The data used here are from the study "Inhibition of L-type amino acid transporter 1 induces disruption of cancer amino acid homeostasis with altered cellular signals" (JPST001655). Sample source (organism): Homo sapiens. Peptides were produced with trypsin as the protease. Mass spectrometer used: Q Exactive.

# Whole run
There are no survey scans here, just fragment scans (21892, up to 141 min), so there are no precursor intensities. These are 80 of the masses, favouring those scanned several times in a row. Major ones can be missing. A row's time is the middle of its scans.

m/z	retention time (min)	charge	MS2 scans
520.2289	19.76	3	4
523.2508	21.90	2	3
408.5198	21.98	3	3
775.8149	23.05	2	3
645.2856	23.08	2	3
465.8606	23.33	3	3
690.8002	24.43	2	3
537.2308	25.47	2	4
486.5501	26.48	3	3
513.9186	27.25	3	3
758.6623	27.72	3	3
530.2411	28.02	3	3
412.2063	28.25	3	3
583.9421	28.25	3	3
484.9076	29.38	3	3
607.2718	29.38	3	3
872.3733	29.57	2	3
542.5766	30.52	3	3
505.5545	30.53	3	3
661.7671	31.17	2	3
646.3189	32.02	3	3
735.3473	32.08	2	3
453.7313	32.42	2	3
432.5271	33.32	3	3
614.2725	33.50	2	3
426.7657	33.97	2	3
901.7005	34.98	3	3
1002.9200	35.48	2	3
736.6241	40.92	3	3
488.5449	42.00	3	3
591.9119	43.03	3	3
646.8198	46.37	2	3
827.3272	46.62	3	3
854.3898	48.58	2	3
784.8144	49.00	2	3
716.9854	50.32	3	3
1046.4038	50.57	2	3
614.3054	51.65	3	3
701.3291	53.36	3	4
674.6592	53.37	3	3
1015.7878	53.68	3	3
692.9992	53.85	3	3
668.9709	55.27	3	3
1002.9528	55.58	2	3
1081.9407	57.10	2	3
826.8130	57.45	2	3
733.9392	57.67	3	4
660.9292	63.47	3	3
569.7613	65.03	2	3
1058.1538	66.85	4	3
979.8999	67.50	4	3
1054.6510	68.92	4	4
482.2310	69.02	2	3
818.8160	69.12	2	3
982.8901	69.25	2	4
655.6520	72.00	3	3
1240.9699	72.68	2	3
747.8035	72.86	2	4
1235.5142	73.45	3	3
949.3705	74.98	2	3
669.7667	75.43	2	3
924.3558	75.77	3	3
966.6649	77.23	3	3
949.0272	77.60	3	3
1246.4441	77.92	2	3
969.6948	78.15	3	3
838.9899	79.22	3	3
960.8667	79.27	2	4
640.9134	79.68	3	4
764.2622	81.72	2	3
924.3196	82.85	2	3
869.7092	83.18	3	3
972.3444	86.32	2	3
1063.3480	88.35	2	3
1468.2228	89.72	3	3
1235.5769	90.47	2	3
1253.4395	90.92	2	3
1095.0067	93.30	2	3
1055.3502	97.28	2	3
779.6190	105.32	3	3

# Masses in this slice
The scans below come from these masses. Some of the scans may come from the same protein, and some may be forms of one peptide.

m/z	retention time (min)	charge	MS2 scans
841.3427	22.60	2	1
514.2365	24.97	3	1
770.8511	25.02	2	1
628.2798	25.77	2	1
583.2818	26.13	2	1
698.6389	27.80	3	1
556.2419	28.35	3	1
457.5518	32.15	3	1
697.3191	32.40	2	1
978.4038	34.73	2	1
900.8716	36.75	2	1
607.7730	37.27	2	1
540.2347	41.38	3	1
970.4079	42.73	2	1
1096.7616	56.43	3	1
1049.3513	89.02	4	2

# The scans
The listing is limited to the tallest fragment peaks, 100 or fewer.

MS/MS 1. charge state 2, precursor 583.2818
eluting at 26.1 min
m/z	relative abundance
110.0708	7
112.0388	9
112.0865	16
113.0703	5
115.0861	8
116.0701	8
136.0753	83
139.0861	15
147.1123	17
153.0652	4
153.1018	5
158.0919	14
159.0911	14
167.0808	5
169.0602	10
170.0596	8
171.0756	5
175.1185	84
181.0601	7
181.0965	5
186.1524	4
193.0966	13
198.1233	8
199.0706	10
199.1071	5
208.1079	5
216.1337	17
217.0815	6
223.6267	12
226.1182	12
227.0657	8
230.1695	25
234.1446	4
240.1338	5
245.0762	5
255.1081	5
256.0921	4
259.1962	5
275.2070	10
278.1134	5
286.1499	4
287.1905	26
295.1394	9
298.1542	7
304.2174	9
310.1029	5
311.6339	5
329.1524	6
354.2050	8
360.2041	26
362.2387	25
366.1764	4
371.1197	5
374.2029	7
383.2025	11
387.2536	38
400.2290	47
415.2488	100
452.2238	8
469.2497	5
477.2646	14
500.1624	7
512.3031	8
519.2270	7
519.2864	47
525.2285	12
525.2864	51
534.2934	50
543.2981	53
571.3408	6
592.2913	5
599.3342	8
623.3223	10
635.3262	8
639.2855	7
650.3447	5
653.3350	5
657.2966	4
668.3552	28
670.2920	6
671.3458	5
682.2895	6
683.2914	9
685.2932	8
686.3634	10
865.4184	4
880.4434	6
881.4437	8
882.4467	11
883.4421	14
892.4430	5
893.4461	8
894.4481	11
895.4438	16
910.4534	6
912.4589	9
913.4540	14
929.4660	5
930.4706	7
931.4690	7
Proposed peptides:
  (+229.16)-GQPSS(+79.97)PQR, probability 98%
Protein: CD2 antigen cytoplasmic tail-binding protein 2 (CD2BP2, O95400)
Explained peaks: 175.1185 y1; 400.2290 y3; 287.1905 b1; 415.2488 b2; 512.3031 b3; 599.3342 b4; 158.0919 y1-NH3; 286.1499 y2-NH3; 383.2025 y3-NH3; 469.2497 y4-H3PO4; 653.3350 y6-H3PO4; 668.3552 b5-H3PO4; 259.1962 a1; 387.2536 a2; 571.3408 a4; 534.2934 precursor-H3PO4++; 112.0865 R-NH3 immonium; 230.1695 whole tag

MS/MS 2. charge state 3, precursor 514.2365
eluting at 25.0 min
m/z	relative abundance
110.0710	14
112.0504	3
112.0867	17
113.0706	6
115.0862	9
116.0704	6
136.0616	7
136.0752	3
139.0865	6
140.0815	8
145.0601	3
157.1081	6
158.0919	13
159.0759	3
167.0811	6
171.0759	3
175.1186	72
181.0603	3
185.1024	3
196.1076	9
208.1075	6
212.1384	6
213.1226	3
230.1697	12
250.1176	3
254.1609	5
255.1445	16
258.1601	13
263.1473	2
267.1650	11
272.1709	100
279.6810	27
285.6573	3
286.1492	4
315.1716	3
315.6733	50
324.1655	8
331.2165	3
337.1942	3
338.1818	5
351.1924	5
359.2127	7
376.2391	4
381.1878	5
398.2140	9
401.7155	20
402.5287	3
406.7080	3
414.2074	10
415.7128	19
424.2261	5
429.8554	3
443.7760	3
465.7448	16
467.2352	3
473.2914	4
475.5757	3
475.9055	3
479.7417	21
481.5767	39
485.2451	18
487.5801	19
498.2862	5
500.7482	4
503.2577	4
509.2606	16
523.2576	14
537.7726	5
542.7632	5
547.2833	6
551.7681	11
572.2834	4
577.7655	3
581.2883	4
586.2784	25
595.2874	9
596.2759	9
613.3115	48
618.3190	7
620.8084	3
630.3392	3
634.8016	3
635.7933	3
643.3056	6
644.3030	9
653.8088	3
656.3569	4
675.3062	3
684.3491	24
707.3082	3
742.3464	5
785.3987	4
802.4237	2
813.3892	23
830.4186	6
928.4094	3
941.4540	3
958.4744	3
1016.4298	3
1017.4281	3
Proposed peptides:
  (+229.16)-ERDAEQSGS(+79.97)PR, probability 99%
Protein: Nuclear factor 1 C-type (NFIC, P08651)
Explained peaks: 175.1186 y1; 272.1709 y2; 359.2127 b1; 258.1601 b2++; 630.3392 b3; 315.6733 b3++; 351.1924 b4++; 830.4186 b5; 415.7128 b5++; 958.4744 b6; 479.7417 b6++; 523.2576 b7++; 551.7681 b8++; 157.1081 y1-H2O; 158.0919 y1-NH3; 254.1609 y2-H2O; 255.1445 y2-NH3; 398.2140 y4-H3PO4; 485.2451 y5-H3PO4; 742.3464 y7-H3PO4; 928.4094 y9-H3PO4; 498.2862 b2-NH3; 613.3115 b3-NH3; 684.3491 b4-NH3; 813.3892 b5-NH3; 406.7080 b5-H2O++; 941.4540 b6-NH3; 542.7632 b8-H2O++; 586.2784 b9-H3PO4++; 634.8016 b10-H3PO4++; 331.2165 a1; 802.4237 a5; 481.5767 precursor-H3PO4+++; 145.0601 int. SG; 112.0867 R-NH3 immonium; 230.1697 whole tag

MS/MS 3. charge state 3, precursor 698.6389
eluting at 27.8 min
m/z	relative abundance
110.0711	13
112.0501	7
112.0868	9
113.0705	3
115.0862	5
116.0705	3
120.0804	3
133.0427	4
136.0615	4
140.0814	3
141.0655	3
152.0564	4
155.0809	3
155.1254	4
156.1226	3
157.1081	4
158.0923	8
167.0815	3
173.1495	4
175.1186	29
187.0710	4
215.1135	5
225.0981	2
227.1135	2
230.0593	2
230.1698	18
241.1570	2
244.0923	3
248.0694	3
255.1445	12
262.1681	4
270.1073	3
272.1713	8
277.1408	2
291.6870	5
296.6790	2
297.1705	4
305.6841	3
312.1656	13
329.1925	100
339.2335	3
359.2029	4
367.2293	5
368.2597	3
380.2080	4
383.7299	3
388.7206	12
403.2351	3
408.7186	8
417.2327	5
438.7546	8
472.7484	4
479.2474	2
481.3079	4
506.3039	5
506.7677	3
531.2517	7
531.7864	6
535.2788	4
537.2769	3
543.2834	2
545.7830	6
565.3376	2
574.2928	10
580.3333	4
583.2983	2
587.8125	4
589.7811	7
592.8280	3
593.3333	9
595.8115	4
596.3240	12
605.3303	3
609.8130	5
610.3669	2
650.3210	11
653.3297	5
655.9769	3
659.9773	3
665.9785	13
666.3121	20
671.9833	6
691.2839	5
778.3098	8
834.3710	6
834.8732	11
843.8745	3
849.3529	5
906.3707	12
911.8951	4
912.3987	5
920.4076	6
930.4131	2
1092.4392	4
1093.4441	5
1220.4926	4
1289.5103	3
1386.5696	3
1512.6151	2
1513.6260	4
Proposed peptides:
  (+229.16)-HRSPS(+79.97)GAGEGASC(+57.02)SDGPR, probability 95%
Protein: G protein-regulated inducer of neurite outgrowth 1 (GPRIN1, Q7Z2K8)
Explained peaks: 175.1186 y1; 272.1713 y2; 329.1925 y3; 531.2517 y5; 691.2839 y6; 778.3098 y7; 849.3529 y8; 906.3707 y9; 1092.4392 y11; 1220.4926 y13; 367.2293 b1; 262.1681 b2++; 610.3669 b3; 305.6841 b3++; 157.1081 y1-H2O; 158.0923 y1-NH3; 255.1445 y2-NH3; 312.1656 y3-NH3; 1289.5103 y14-H3PO4; 1386.5696 y15-H3PO4; 506.3039 b2-NH3; 593.3333 b3-NH3; 296.6790 b3-H2O++; 297.1705 b3-NH3++; 388.7206 b5-H3PO4++; 417.2327 b6-H3PO4++; 545.7830 b9-H3PO4++; 574.2928 b10-H3PO4++; 609.8130 b11-H3PO4++; 653.3297 b12-H3PO4++; 834.3710 b15-H3PO4++; 339.2335 a1; 665.9785 precursor-H3PO4+++; 155.0809 int. GP; 187.0710 int. GE; 230.0593 int. SC(+57.02)-H2O; 244.0923 int. GEG; 248.0694 int. SC(+57.02); 270.1073 int. DGP; 110.0711 H immonium; 112.0868 R-NH3 immonium; 133.0427 C(cam) immonium; 230.1698 whole tag; 666.3121 precursor-H3PO4+++ iso1; 834.8732 b15-H3PO4++ iso1; 1093.4441 y11 iso1

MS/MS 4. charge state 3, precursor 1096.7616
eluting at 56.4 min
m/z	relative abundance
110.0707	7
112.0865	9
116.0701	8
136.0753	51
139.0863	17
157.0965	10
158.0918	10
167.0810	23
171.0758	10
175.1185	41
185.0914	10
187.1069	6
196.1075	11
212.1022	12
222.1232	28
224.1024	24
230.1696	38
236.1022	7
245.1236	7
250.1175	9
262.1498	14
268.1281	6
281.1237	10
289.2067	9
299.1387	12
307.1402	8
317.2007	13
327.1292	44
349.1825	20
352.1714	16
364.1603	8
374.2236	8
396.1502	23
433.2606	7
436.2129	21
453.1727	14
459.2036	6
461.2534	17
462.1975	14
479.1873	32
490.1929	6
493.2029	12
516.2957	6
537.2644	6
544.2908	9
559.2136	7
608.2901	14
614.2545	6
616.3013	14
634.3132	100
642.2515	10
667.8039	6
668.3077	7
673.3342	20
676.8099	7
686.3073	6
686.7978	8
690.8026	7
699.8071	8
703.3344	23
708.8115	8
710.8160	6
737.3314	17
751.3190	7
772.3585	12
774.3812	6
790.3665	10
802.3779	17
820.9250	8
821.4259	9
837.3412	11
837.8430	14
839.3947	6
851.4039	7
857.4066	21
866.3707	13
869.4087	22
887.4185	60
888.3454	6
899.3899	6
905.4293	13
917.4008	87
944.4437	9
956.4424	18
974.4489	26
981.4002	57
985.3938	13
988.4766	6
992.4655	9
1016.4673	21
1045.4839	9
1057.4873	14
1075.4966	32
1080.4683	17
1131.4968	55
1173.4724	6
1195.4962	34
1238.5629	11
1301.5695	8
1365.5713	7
Proposed peptides:
  (+229.16)-SGSM(+15.99)EEDVDTS(+79.97)PGGDYYTSPSS(+79.97)PTSSSR, probability 75%
  (+229.16)-SGSM(+15.99)EEDVDT(+79.97)SPGGDYYTSPSS(+79.97)PTSSSR, probability 20%
The site of the modification is ambiguous.
Protein: Nuclear factor 1 C-type (NFIC, P08651)
Explained peaks (best match): 175.1185 y1; 262.1498 y2; 349.1825 y3; 436.2129 y4; 537.2644 y5; 634.3132 y6; 888.3454 y8; 985.3938 y9; 493.2029 y9++; 1173.4724 y11; 317.2007 b1; 374.2236 b2; 461.2534 b3; 608.2901 b4; 737.3314 b5; 866.3707 b6; 981.4002 b7; 1080.4683 b8; 1195.4962 b9; 158.0918 y1-NH3; 245.1236 y2-NH3; 616.3013 y6-H2O; 703.3344 y7-H3PO4; 352.1714 y7-H3PO4++; 790.3665 y8-H3PO4; 887.4185 y9-H3PO4; 974.4489 y10-H3PO4; 1075.4966 y11-H3PO4; 1238.5629 y12-H3PO4; 544.2908 b4-CH4SO; 673.3342 b5-CH4SO; 802.3779 b6-CH4SO; 917.4008 b7-CH4SO; 1016.4673 b8-CH4SO; 1131.4968 b9-CH4SO; 1365.5713 b11-H3PO4; 289.2067 a1; 433.2606 a3; 157.0965 int. SP-CO; 167.0810 int. SP-H2O; 185.0914 int. SP; 212.1022 int. PGG; 327.1292 int. PGGD; 490.1929 int. PGGDY; 112.0865 R-NH3 immonium; 136.0753 Y immonium; 230.1696 whole tag

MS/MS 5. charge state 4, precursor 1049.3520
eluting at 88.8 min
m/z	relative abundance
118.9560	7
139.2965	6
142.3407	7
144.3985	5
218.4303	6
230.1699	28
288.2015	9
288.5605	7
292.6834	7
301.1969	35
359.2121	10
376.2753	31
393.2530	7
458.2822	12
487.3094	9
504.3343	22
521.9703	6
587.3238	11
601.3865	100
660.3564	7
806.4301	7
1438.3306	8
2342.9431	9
Proposed peptides:
  (+229.16)-LVVLSIALYILGDESLVSDESSQYLTRITIAPQK(+229.16) with an M+1 precursor, probability 60%
  (+229.16)-HNK(+229.16)TDQTQETQK(+229.16)PNQTQSK(+229.16)K(+229.16)PPQK(+229.16), probability 10%
Another sequence also explains some of the peaks.
Protein: Anaphase-promoting complex subunit 1 (ANAPC1, Q9H1A4), if the peptide is right
Explained peaks (best match): 376.2753 y1; 504.3343 y2; 601.3865 y3; 301.1969 y3++; 393.2530 y5++; 487.3094 y2-NH3; 292.6834 y3-NH3++; 230.1699 whole tag

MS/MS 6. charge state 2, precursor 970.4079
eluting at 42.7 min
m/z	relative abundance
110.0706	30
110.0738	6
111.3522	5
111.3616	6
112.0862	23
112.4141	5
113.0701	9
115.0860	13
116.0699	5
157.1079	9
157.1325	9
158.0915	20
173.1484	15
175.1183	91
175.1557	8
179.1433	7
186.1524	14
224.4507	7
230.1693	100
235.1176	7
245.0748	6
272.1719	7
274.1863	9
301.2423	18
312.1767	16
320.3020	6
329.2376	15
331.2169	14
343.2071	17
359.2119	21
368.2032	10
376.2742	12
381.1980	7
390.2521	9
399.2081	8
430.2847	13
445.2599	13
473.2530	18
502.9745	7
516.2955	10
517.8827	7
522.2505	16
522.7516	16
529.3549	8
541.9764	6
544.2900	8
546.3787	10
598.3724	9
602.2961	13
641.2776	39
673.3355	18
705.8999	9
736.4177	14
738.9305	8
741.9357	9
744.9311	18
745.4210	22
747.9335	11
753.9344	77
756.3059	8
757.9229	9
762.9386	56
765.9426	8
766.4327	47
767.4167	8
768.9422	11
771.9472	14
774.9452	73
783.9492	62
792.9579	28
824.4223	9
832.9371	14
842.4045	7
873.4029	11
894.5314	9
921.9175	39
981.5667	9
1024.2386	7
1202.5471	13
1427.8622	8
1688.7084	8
Proposed peptides:
  (+229.16)-ENAEQGEVDMES(+79.97)HR, probability 99%
Protein: CD99 antigen (CD99, P14209)
Explained peaks: 175.1183 y1; 312.1767 y2; 359.2119 b1; 473.2530 b2; 544.2900 b3; 673.3355 b4; 157.1079 y1-H2O; 158.0915 y1-NH3; 381.1980 y3-H3PO4; 641.2776 y5-H3PO4; 756.3059 y6-H3PO4; 331.2169 a1; 445.2599 a2; 516.2955 a3; 110.0706 H immonium; 112.0862 R-NH3 immonium; 230.1693 whole tag

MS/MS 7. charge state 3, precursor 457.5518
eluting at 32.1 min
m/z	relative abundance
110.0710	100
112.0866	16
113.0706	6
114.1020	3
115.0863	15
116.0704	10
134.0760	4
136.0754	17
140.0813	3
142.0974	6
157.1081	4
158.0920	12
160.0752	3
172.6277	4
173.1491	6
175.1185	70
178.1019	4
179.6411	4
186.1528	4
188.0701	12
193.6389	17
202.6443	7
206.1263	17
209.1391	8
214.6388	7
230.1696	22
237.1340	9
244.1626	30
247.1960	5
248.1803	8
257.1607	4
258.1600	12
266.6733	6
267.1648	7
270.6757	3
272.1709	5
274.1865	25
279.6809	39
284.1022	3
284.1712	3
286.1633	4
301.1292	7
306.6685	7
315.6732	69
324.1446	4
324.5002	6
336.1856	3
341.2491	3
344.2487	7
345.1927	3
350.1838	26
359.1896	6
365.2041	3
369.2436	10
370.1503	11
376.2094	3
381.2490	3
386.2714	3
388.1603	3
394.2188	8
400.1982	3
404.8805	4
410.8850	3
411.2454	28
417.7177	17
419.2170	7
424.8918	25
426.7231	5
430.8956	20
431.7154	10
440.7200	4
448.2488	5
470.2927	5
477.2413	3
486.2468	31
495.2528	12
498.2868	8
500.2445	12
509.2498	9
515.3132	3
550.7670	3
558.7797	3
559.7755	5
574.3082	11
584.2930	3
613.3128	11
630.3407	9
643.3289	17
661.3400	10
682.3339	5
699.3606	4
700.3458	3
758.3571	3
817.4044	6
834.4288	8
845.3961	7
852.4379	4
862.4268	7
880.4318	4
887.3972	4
Proposed peptides:
  (+229.16)-REDS(+79.97)YHVR, probability 99%
Protein: Dual specificity protein kinase CLK2 (CLK2, P49760)
Explained peaks: 175.1185 y1; 274.1865 y2; 411.2454 y3; 206.1263 y3++; 574.3082 y4; 386.2714 b1; 193.6389 b1++; 515.3132 b2; 258.1600 b2++; 630.3407 b3; 315.6732 b3++; 157.1081 y1-H2O; 158.0920 y1-NH3; 257.1607 y2-NH3; 394.2188 y3-NH3; 643.3289 y5-H3PO4; 758.3571 y6-H3PO4; 887.3972 y7-H3PO4; 498.2868 b2-NH3; 613.3128 b3-NH3; 306.6685 b3-H2O++; 699.3606 b4-H3PO4; 350.1838 b4-H3PO4++; 862.4268 b5-H3PO4; 431.7154 b5-H3PO4++; 500.2445 b6-H3PO4++; 424.8918 precursor-H3PO4+++; 209.1391 int. HV-CO; 237.1340 int. HV; 301.1292 int. YH; 400.1982 int. YHV; 110.0710 H immonium; 112.0866 R-NH3 immonium; 136.0754 Y immonium; 230.1696 whole tag

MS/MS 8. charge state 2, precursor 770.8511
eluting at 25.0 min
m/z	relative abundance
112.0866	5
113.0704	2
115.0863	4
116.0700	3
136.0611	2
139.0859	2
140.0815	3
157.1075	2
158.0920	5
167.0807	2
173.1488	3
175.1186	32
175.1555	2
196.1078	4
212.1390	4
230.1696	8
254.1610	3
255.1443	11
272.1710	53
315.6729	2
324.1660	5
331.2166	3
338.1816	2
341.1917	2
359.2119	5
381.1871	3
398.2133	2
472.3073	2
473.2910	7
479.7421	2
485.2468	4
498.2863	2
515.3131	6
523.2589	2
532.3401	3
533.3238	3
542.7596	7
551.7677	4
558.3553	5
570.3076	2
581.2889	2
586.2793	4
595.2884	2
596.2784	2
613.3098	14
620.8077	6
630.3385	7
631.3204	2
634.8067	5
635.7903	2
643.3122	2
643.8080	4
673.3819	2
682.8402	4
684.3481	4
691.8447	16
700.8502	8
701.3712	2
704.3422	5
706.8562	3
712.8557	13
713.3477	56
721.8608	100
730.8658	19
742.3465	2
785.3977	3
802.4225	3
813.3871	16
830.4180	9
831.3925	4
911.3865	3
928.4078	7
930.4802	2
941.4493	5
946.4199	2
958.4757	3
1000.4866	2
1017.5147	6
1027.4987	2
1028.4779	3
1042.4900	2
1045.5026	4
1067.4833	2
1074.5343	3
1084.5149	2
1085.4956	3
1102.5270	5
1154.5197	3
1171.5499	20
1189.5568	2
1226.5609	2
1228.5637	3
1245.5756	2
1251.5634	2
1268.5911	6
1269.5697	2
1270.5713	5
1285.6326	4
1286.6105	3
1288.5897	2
Same neutral mass as scan 2, in a different charge state and at about the same time. Recurring here: that scan's b3, b5, b6, b6++, b7++, b8++, y1 and y2.
Proposed peptides:
  (+229.16)-ERDAEQSGS(+79.97)PR, probability 99%
Protein: Nuclear factor 1 C-type (NFIC, P08651)
Explained peaks: 175.1186 y1; 272.1710 y2; 359.2119 b1; 515.3131 b2; 630.3385 b3; 701.3712 b4; 830.4180 b5; 958.4757 b6; 479.7421 b6++; 1045.5026 b7; 523.2589 b7++; 1102.5270 b8; 551.7677 b8++; 157.1075 y1-H2O; 158.0920 y1-NH3; 254.1610 y2-H2O; 255.1443 y2-NH3; 341.1917 y3-H3PO4; 398.2133 y4-H3PO4; 485.2468 y5-H3PO4; 742.3465 y7-H3PO4; 928.4078 y9-H3PO4; 498.2863 b2-NH3; 613.3098 b3-NH3; 684.3481 b4-NH3; 813.3871 b5-NH3; 941.4493 b6-NH3; 1027.4987 b7-H2O; 1028.4779 b7-NH3; 1084.5149 b8-H2O; 1085.4956 b8-NH3; 542.7596 b8-H2O++; 1171.5499 b9-H3PO4; 586.2793 b9-H3PO4++; 634.8067 b10-H3PO4++; 331.2166 a1; 673.3819 a4; 802.4225 a5; 930.4802 a6; 1017.5147 a7; 1074.5343 a8; 721.8608 precursor-H3PO4++; 112.0866 R-NH3 immonium; 230.1696 whole tag

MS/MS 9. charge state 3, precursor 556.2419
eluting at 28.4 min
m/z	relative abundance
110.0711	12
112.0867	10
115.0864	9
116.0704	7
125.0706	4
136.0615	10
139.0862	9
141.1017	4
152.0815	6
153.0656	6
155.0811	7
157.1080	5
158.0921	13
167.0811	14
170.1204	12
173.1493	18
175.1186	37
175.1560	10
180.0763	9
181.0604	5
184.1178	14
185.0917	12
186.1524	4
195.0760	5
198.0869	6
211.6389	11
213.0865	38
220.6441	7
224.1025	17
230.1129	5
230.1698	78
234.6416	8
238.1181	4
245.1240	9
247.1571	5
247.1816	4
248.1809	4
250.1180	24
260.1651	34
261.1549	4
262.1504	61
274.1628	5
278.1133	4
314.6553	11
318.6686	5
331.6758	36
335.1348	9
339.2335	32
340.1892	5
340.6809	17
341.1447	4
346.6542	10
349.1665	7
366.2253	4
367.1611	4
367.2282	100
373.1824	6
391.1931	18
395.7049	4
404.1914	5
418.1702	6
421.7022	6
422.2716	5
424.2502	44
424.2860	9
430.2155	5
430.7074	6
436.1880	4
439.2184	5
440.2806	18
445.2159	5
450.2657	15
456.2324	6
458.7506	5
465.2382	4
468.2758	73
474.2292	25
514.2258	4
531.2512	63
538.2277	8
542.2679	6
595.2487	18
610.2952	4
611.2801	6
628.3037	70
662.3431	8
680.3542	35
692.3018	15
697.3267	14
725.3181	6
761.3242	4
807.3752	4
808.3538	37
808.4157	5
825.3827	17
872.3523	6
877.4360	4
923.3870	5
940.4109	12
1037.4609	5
Proposed peptides:
  (+229.16)-HTPDQS(+79.97)PGM(+15.99)ESR, probability 99%
Protein: G protein-regulated inducer of neurite outgrowth 1 (GPRIN1, Q7Z2K8)
Explained peaks: 175.1186 y1; 262.1504 y2; 391.1931 y3; 538.2277 y4; 595.2487 y5; 692.3018 y6; 346.6542 y6++; 367.2282 b1; 184.1178 b1++; 468.2758 b2; 234.6416 b2++; 680.3542 b4; 340.6809 b4++; 808.4157 b5; 157.1080 y1-H2O; 158.0921 y1-NH3; 245.1240 y2-NH3; 373.1824 y3-H2O; 474.2292 y4-CH4SO; 531.2512 y5-CH4SO; 628.3037 y6-CH4SO; 314.6553 y6-CH4SO++; 761.3242 y7-H3PO4; 450.2657 b2-H2O; 274.1628 b3-H2O++; 662.3431 b4-H2O; 331.6758 b4-H2O++; 395.7049 b5-H2O++; 877.4360 b6-H3PO4; 439.2184 b6-H3PO4++; 339.2335 a1; 440.2806 a2; 155.0811 int. PG; 185.0917 int. PD-CO; 213.0865 int. PD; 341.1447 int. PDQ; 110.0711 H immonium; 112.0867 R-NH3 immonium; 230.1698 whole tag

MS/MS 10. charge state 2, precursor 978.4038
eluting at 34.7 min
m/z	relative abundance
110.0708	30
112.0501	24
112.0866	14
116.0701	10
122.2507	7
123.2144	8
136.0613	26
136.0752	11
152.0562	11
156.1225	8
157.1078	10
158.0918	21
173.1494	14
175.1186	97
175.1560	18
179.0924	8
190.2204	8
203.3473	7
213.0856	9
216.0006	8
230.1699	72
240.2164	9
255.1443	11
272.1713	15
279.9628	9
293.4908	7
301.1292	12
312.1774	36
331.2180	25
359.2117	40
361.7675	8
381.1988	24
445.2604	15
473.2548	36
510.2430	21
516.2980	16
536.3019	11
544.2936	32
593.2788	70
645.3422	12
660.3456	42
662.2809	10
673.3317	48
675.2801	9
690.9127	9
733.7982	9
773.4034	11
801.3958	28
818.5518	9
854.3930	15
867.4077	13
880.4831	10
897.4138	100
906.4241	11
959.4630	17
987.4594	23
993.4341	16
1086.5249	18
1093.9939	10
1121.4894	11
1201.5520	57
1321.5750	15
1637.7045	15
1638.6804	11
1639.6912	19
Relative to scan 6, this peptide measures about 15.99 Da heavier. Recurring here: that scan's b1, b2, b3, b4, y1 and y2.
Proposed peptides:
  (+229.16)-ENAEQGEVDM(+15.99)ES(+79.97)HR, probability 99%
Protein: CD99 antigen (CD99, P14209)
Explained peaks: 175.1186 y1; 312.1774 y2; 359.2117 b1; 473.2548 b2; 544.2936 b3; 673.3317 b4; 801.3958 b5; 987.4594 b7; 1086.5249 b8; 1201.5520 b9; 157.1078 y1-H2O; 158.0918 y1-NH3; 381.1988 y3-H3PO4; 510.2430 y4-H3PO4; 331.2180 a1; 445.2604 a2; 516.2980 a3; 645.3422 a4; 773.4034 a5; 959.4630 a7; 110.0708 H immonium; 112.0866 R-NH3 immonium; 230.1699 whole tag

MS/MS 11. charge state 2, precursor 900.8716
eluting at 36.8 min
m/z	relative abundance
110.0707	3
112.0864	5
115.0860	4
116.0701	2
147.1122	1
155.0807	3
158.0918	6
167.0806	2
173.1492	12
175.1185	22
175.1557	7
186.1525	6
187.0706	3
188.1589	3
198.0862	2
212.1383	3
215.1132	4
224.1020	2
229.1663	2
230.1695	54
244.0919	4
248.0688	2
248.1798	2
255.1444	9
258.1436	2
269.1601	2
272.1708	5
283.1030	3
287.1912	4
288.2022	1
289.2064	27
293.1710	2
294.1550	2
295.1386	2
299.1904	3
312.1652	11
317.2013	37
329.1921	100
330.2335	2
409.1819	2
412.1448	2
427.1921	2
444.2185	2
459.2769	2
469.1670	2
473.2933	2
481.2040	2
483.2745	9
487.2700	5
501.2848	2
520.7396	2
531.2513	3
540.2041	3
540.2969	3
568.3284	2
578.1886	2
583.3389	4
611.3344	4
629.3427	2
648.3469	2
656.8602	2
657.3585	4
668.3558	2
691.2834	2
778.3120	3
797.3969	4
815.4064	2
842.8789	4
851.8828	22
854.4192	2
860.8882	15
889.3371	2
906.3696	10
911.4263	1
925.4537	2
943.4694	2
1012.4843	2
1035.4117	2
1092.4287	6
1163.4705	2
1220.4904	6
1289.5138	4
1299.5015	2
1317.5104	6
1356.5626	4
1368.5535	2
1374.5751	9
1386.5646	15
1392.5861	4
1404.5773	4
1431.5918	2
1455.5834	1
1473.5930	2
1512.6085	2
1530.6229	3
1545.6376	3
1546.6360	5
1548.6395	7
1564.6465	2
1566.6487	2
Compared with scan 3, this peptide measures about 293.17 Da lighter. Shared peaks include scan 3's y2, y3, y5, y6, y7, y9, y11 and y13. Shifted by that mass: scan 3's b3 to 317.2013 (b1 here).
Proposed peptides:
  (+229.16)-SPS(+79.97)GAGEGASC(+57.02)SDGPR, probability 85%
  (+229.16)-S(+79.97)PSGAGEGASC(+57.02)SDGPR, probability 10%
The site of the modification is ambiguous.
Protein: G protein-regulated inducer of neurite outgrowth 1 (GPRIN1, Q7Z2K8)
Explained peaks (best match): 175.1185 y1; 272.1708 y2; 329.1921 y3; 444.2185 y4; 531.2513 y5; 691.2834 y6; 778.3120 y7; 906.3696 y9; 1035.4117 y10; 1092.4287 y11; 1163.4705 y12; 1220.4904 y13; 317.2013 b1; 158.0918 y1-NH3; 255.1444 y2-NH3; 312.1652 y3-NH3; 427.1921 y4-NH3; 889.3371 y9-NH3; 1289.5138 y14-H3PO4; 1386.5646 y15-H3PO4; 483.2745 b3-H3PO4; 540.2969 b4-H3PO4; 611.3344 b5-H3PO4; 668.3558 b6-H3PO4; 797.3969 b7-H3PO4; 854.4192 b8-H3PO4; 925.4537 b9-H3PO4; 1012.4843 b10-H3PO4; 1374.5751 b13-H3PO4; 1431.5918 b14-H3PO4; 289.2064 a1; 851.8828 precursor-H3PO4++; 155.0807 int. GP; 187.0706 int. GE; 244.0919 int. GEG; 248.0688 int. SC(+57.02); 112.0864 R-NH3 immonium; 230.1695 whole tag

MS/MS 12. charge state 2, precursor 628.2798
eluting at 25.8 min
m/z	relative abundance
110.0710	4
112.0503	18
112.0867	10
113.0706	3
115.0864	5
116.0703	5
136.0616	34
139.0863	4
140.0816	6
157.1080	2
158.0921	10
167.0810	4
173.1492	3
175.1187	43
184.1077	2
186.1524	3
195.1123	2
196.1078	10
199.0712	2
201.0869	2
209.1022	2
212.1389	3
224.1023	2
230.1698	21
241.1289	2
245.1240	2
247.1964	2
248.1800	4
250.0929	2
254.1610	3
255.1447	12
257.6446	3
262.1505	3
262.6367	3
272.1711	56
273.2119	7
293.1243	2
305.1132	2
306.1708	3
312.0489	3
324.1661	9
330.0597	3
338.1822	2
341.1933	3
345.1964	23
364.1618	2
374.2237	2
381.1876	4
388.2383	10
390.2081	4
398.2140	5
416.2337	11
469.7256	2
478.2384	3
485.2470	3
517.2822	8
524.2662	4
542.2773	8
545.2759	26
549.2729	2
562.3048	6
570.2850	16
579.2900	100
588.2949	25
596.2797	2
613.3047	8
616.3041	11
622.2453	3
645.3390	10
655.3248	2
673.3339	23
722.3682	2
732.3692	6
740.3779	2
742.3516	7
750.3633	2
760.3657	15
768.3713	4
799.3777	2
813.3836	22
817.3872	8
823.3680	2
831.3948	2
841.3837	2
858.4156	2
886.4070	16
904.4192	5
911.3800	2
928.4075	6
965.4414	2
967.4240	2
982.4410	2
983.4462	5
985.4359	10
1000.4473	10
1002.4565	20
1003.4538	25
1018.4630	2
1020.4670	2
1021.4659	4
Compared with scan 8, this peptide measures about 285.14 Da lighter. The peaks in common include that scan's y1 and y2. Moved by the same mass: scan 8's b3 to 345.1964 (b1 here), b4 to 416.2337 (b2 here), b5 to 545.2759 (b3 here), b6 to 673.3339 (b4 here), b7 to 760.3657 (b5 here).
Proposed peptides:
  (+229.16)-DAEQSGS(+79.97)PR, probability 99%
Protein: Nuclear factor 1 C-type (NFIC, P08651)
Explained peaks: 175.1187 y1; 272.1711 y2; 345.1964 b1; 416.2337 b2; 545.2759 b3; 673.3339 b4; 760.3657 b5; 817.3872 b6; 157.1080 y1-H2O; 158.0921 y1-NH3; 254.1610 y2-H2O; 255.1447 y2-NH3; 341.1933 y3-H3PO4; 398.2140 y4-H3PO4; 485.2470 y5-H3PO4; 613.3047 y6-H3PO4; 813.3836 y8-H3PO4; 655.3248 b4-H2O; 742.3516 b5-H2O; 799.3777 b6-H2O; 886.4070 b7-H3PO4; 388.2383 a2; 517.2822 a3; 645.3390 a4; 732.3692 a5; 579.2900 precursor-H3PO4++; 201.0869 int. AE; 112.0867 R-NH3 immonium; 230.1698 whole tag

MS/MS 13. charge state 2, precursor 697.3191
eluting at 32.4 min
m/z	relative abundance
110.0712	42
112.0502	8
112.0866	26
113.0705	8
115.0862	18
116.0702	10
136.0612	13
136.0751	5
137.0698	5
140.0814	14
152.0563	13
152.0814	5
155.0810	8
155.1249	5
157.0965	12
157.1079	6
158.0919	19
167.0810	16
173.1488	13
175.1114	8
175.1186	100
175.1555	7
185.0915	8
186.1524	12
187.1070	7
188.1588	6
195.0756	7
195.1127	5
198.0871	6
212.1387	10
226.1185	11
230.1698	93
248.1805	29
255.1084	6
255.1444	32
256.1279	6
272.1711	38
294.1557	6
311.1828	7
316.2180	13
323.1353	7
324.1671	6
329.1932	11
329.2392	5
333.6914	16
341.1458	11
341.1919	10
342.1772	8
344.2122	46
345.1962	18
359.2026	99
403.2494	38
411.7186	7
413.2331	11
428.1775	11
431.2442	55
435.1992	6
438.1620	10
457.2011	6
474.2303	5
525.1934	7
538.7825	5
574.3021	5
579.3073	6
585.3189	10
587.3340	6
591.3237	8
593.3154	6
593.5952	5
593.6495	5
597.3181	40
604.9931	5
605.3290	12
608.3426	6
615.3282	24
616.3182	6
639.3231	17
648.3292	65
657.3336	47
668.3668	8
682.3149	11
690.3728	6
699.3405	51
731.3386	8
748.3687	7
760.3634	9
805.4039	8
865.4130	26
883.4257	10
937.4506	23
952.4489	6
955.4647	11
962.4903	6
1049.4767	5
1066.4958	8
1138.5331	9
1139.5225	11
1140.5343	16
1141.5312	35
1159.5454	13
Proposed peptides:
  (+229.16)-NSPS(+79.97)PQDSPR, probability 98%
Protein: Nuclear factor 1 C-type (NFIC, P08651)
Explained peaks: 175.1186 y1; 272.1711 y2; 359.2026 y3; 474.2303 y4; 699.3405 y6; 344.2122 b1; 431.2442 b2; 157.1079 y1-H2O; 158.0919 y1-NH3; 255.1444 y2-NH3; 341.1919 y3-H2O; 342.1772 y3-NH3; 457.2011 y4-NH3; 682.3149 y6-NH3; 865.4130 y8-H3PO4; 952.4489 y9-H3PO4; 413.2331 b2-H2O; 597.3181 b4-H3PO4; 937.4506 b7-H3PO4; 316.2180 a1; 403.2494 a2; 648.3292 precursor-H3PO4++; 157.0965 int. SP-CO; 167.0810 int. SP-H2O; 185.0915 int. SP; 226.1185 int. PQ; 341.1458 int. PQD; 428.1775 int. PQDS; 112.0866 R-NH3 immonium; 230.1698 whole tag

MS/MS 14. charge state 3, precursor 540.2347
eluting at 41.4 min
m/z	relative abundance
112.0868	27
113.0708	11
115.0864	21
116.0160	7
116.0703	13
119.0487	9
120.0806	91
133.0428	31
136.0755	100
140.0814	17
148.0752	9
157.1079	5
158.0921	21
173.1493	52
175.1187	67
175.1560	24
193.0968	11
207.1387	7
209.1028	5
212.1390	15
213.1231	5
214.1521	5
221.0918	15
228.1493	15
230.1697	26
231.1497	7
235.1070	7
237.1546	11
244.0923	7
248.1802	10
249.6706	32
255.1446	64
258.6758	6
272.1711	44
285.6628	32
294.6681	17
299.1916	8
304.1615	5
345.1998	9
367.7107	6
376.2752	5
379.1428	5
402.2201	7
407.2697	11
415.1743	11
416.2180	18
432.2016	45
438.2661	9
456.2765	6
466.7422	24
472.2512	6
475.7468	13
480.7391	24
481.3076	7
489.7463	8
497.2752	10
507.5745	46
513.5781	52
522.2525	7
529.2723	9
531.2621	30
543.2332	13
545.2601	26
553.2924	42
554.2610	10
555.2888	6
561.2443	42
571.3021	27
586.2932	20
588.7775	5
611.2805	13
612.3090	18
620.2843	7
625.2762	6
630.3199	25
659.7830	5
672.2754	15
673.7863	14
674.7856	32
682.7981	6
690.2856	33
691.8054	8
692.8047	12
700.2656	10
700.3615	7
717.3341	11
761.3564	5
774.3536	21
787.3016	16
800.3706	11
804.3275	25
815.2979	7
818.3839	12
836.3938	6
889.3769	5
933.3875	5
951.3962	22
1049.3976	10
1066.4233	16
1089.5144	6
Proposed peptides:
  (+229.16)-S(+79.97)RDFNEEC(+57.02)PR, probability 99%
Protein: Scaffold protein ILK (ILK, Q13418)
Explained peaks: 175.1187 y1; 272.1711 y2; 432.2016 y3; 561.2443 y4; 690.2856 y5; 804.3275 y6; 951.3962 y7; 1066.4233 y8; 157.1079 y1-H2O; 158.0921 y1-NH3; 255.1446 y2-NH3; 415.1743 y3-NH3; 543.2332 y4-H2O; 672.2754 y5-H2O; 787.3016 y6-NH3; 933.3875 y7-H2O; 1049.3976 y8-NH3; 228.1493 b2-H3PO4++; 285.6628 b3-H3PO4++; 416.2180 b5-H3PO4++; 480.7391 b6-H3PO4++; 1089.5144 b7-H3PO4; 545.2601 b7-H3PO4++; 625.2762 b8-H3PO4++; 507.5745 precursor-H3PO4+++; 112.0868 R-NH3 immonium; 120.0806 F immonium; 133.0428 C(cam) immonium; 230.1697 whole tag

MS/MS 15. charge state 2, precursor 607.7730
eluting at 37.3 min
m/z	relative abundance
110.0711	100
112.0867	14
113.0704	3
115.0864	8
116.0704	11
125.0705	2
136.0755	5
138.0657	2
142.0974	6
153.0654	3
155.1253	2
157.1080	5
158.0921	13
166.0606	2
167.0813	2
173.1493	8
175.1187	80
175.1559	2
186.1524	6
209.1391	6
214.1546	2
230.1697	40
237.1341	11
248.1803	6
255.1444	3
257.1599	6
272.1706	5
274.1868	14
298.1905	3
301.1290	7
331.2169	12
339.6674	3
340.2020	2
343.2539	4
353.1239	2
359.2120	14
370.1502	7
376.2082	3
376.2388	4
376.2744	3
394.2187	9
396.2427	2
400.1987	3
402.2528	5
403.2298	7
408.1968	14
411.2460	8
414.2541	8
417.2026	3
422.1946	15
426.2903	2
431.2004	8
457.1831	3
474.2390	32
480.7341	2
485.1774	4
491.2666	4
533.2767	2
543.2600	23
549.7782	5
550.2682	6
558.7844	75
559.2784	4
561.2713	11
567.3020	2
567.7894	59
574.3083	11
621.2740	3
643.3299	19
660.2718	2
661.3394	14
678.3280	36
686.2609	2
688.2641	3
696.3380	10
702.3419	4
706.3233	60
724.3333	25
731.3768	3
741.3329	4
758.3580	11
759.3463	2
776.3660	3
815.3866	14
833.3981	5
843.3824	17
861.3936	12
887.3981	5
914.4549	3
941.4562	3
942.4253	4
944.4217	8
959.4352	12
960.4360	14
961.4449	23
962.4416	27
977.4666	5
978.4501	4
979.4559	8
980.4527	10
Compared with scan 7, the neutral mass is about 156.10 Da lighter. Shared peaks include that scan's y1, y2, y3 and y4. Shifted by that mass: that scan's b2 to 359.2120 (b1 here), b3 to 474.2390 (b2 here).
Proposed peptides:
  (+229.16)-EDS(+79.97)YHVR, probability 99%
Protein: Dual specificity protein kinase CLK2 (CLK2, P49760)
Explained peaks: 175.1187 y1; 274.1868 y2; 411.2460 y3; 574.3083 y4; 359.2120 b1; 474.2390 b2; 157.1080 y1-H2O; 158.0921 y1-NH3; 257.1599 y2-NH3; 394.2187 y3-NH3; 643.3299 y5-H3PO4; 758.3580 y6-H3PO4; 543.2600 b3-H3PO4; 706.3233 b4-H3PO4; 843.3824 b5-H3PO4; 422.1946 b5-H3PO4++; 331.2169 a1; 558.7844 precursor-H3PO4++; 209.1391 int. HV-CO; 237.1341 int. HV; 301.1290 int. YH; 400.1987 int. YHV; 110.0711 H immonium; 112.0867 R-NH3 immonium; 136.0755 Y immonium; 230.1697 whole tag

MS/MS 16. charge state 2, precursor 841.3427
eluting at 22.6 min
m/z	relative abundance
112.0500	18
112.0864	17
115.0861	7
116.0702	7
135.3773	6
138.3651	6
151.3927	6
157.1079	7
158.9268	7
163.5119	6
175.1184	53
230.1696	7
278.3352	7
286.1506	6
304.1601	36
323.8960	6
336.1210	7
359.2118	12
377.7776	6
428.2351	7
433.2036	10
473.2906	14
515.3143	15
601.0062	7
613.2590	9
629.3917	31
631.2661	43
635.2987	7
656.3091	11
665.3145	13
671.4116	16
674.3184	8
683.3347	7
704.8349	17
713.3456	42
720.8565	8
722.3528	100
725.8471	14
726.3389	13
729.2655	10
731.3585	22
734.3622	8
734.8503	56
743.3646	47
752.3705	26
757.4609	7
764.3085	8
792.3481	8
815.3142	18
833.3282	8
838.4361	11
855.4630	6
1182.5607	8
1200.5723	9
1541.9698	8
Proposed peptides:
  (+229.16)-ERRS(+79.97)DS(+79.97)EEER, probability 90%
Protein: Splicing factor Cactin (CACTIN, Q8WUQ7)
Explained peaks: 175.1184 y1; 304.1601 y2; 433.2036 y3; 359.2118 b1; 515.3143 b2; 671.4116 b3; 157.1079 y1-H2O; 286.1506 y2-H2O; 631.2661 y5-H3PO4; 855.4630 b5-H3PO4; 428.2351 b5-H3PO4++; 792.3481 precursor-H3PO4++; 112.0864 R-NH3 immonium; 230.1696 whole tag

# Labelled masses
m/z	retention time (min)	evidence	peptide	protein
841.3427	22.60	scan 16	(+229.16)-ERRS(+79.97)DS(+79.97)EEER	CACTIN
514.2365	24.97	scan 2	(+229.16)-ERDAEQSGS(+79.97)PR	NFIC
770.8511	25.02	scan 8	(+229.16)-ERDAEQSGS(+79.97)PR	NFIC
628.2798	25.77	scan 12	(+229.16)-DAEQSGS(+79.97)PR	NFIC
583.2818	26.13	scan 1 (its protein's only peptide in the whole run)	(+229.16)-GQPSS(+79.97)PQR	CD2BP2 (rests on one peptide)
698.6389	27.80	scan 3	(+229.16)-HRSPS(+79.97)GAGEGASC(+57.02)SDGPR	GPRIN1
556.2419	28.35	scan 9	(+229.16)-HTPDQS(+79.97)PGM(+15.99)ESR	GPRIN1
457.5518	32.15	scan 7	(+229.16)-REDS(+79.97)YHVR	CLK2
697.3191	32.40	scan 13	(+229.16)-NSPS(+79.97)PQDSPR	NFIC
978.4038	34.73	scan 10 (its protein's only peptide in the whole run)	(+229.16)-ENAEQGEVDM(+15.99)ES(+79.97)HR	CD99 (rests on one peptide)
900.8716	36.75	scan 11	(+229.16)-SPS(+79.97)GAGEGASC(+57.02)SDGPR (site uncertain)	GPRIN1
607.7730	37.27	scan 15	(+229.16)-EDS(+79.97)YHVR	CLK2
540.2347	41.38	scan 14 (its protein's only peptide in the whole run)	(+229.16)-S(+79.97)RDFNEEC(+57.02)PR	ILK (rests on one peptide)
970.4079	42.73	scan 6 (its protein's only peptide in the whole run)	(+229.16)-ENAEQGEVDMES(+79.97)HR	CD99 (rests on one peptide)
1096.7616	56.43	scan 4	(+229.16)-SGSM(+15.99)EEDVDTS(+79.97)PGGDYYTSPSS(+79.97)PTSSSR (site uncertain)	NFIC
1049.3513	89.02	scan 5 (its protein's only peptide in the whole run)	(+229.16)-LVVLSIALYILGDESLVSDESSQYLTRITIAPQK(+229.16) with an M+1 precursor (uncertain)	ANAPC1, if the peptide is right (rests on one peptide)

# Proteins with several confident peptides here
- Scans 2, 4, 8, 12 and 13: 4 peptides of Nuclear factor 1 C-type (NFIC, P08651). These scans cover residues 186-196, 284-311 and 336-345 of its 508 residues.
- Scans 3, 9 and 11: 3 peptides of G protein-regulated inducer of neurite outgrowth 1 (GPRIN1, Q7Z2K8). These scans cover residues 59-88 of its 1008 residues.
- Scans 7 and 15: 2 peptides of Dual specificity protein kinase CLK2 (CLK2, P49760). These scans cover residues 47-54 of its 499 residues.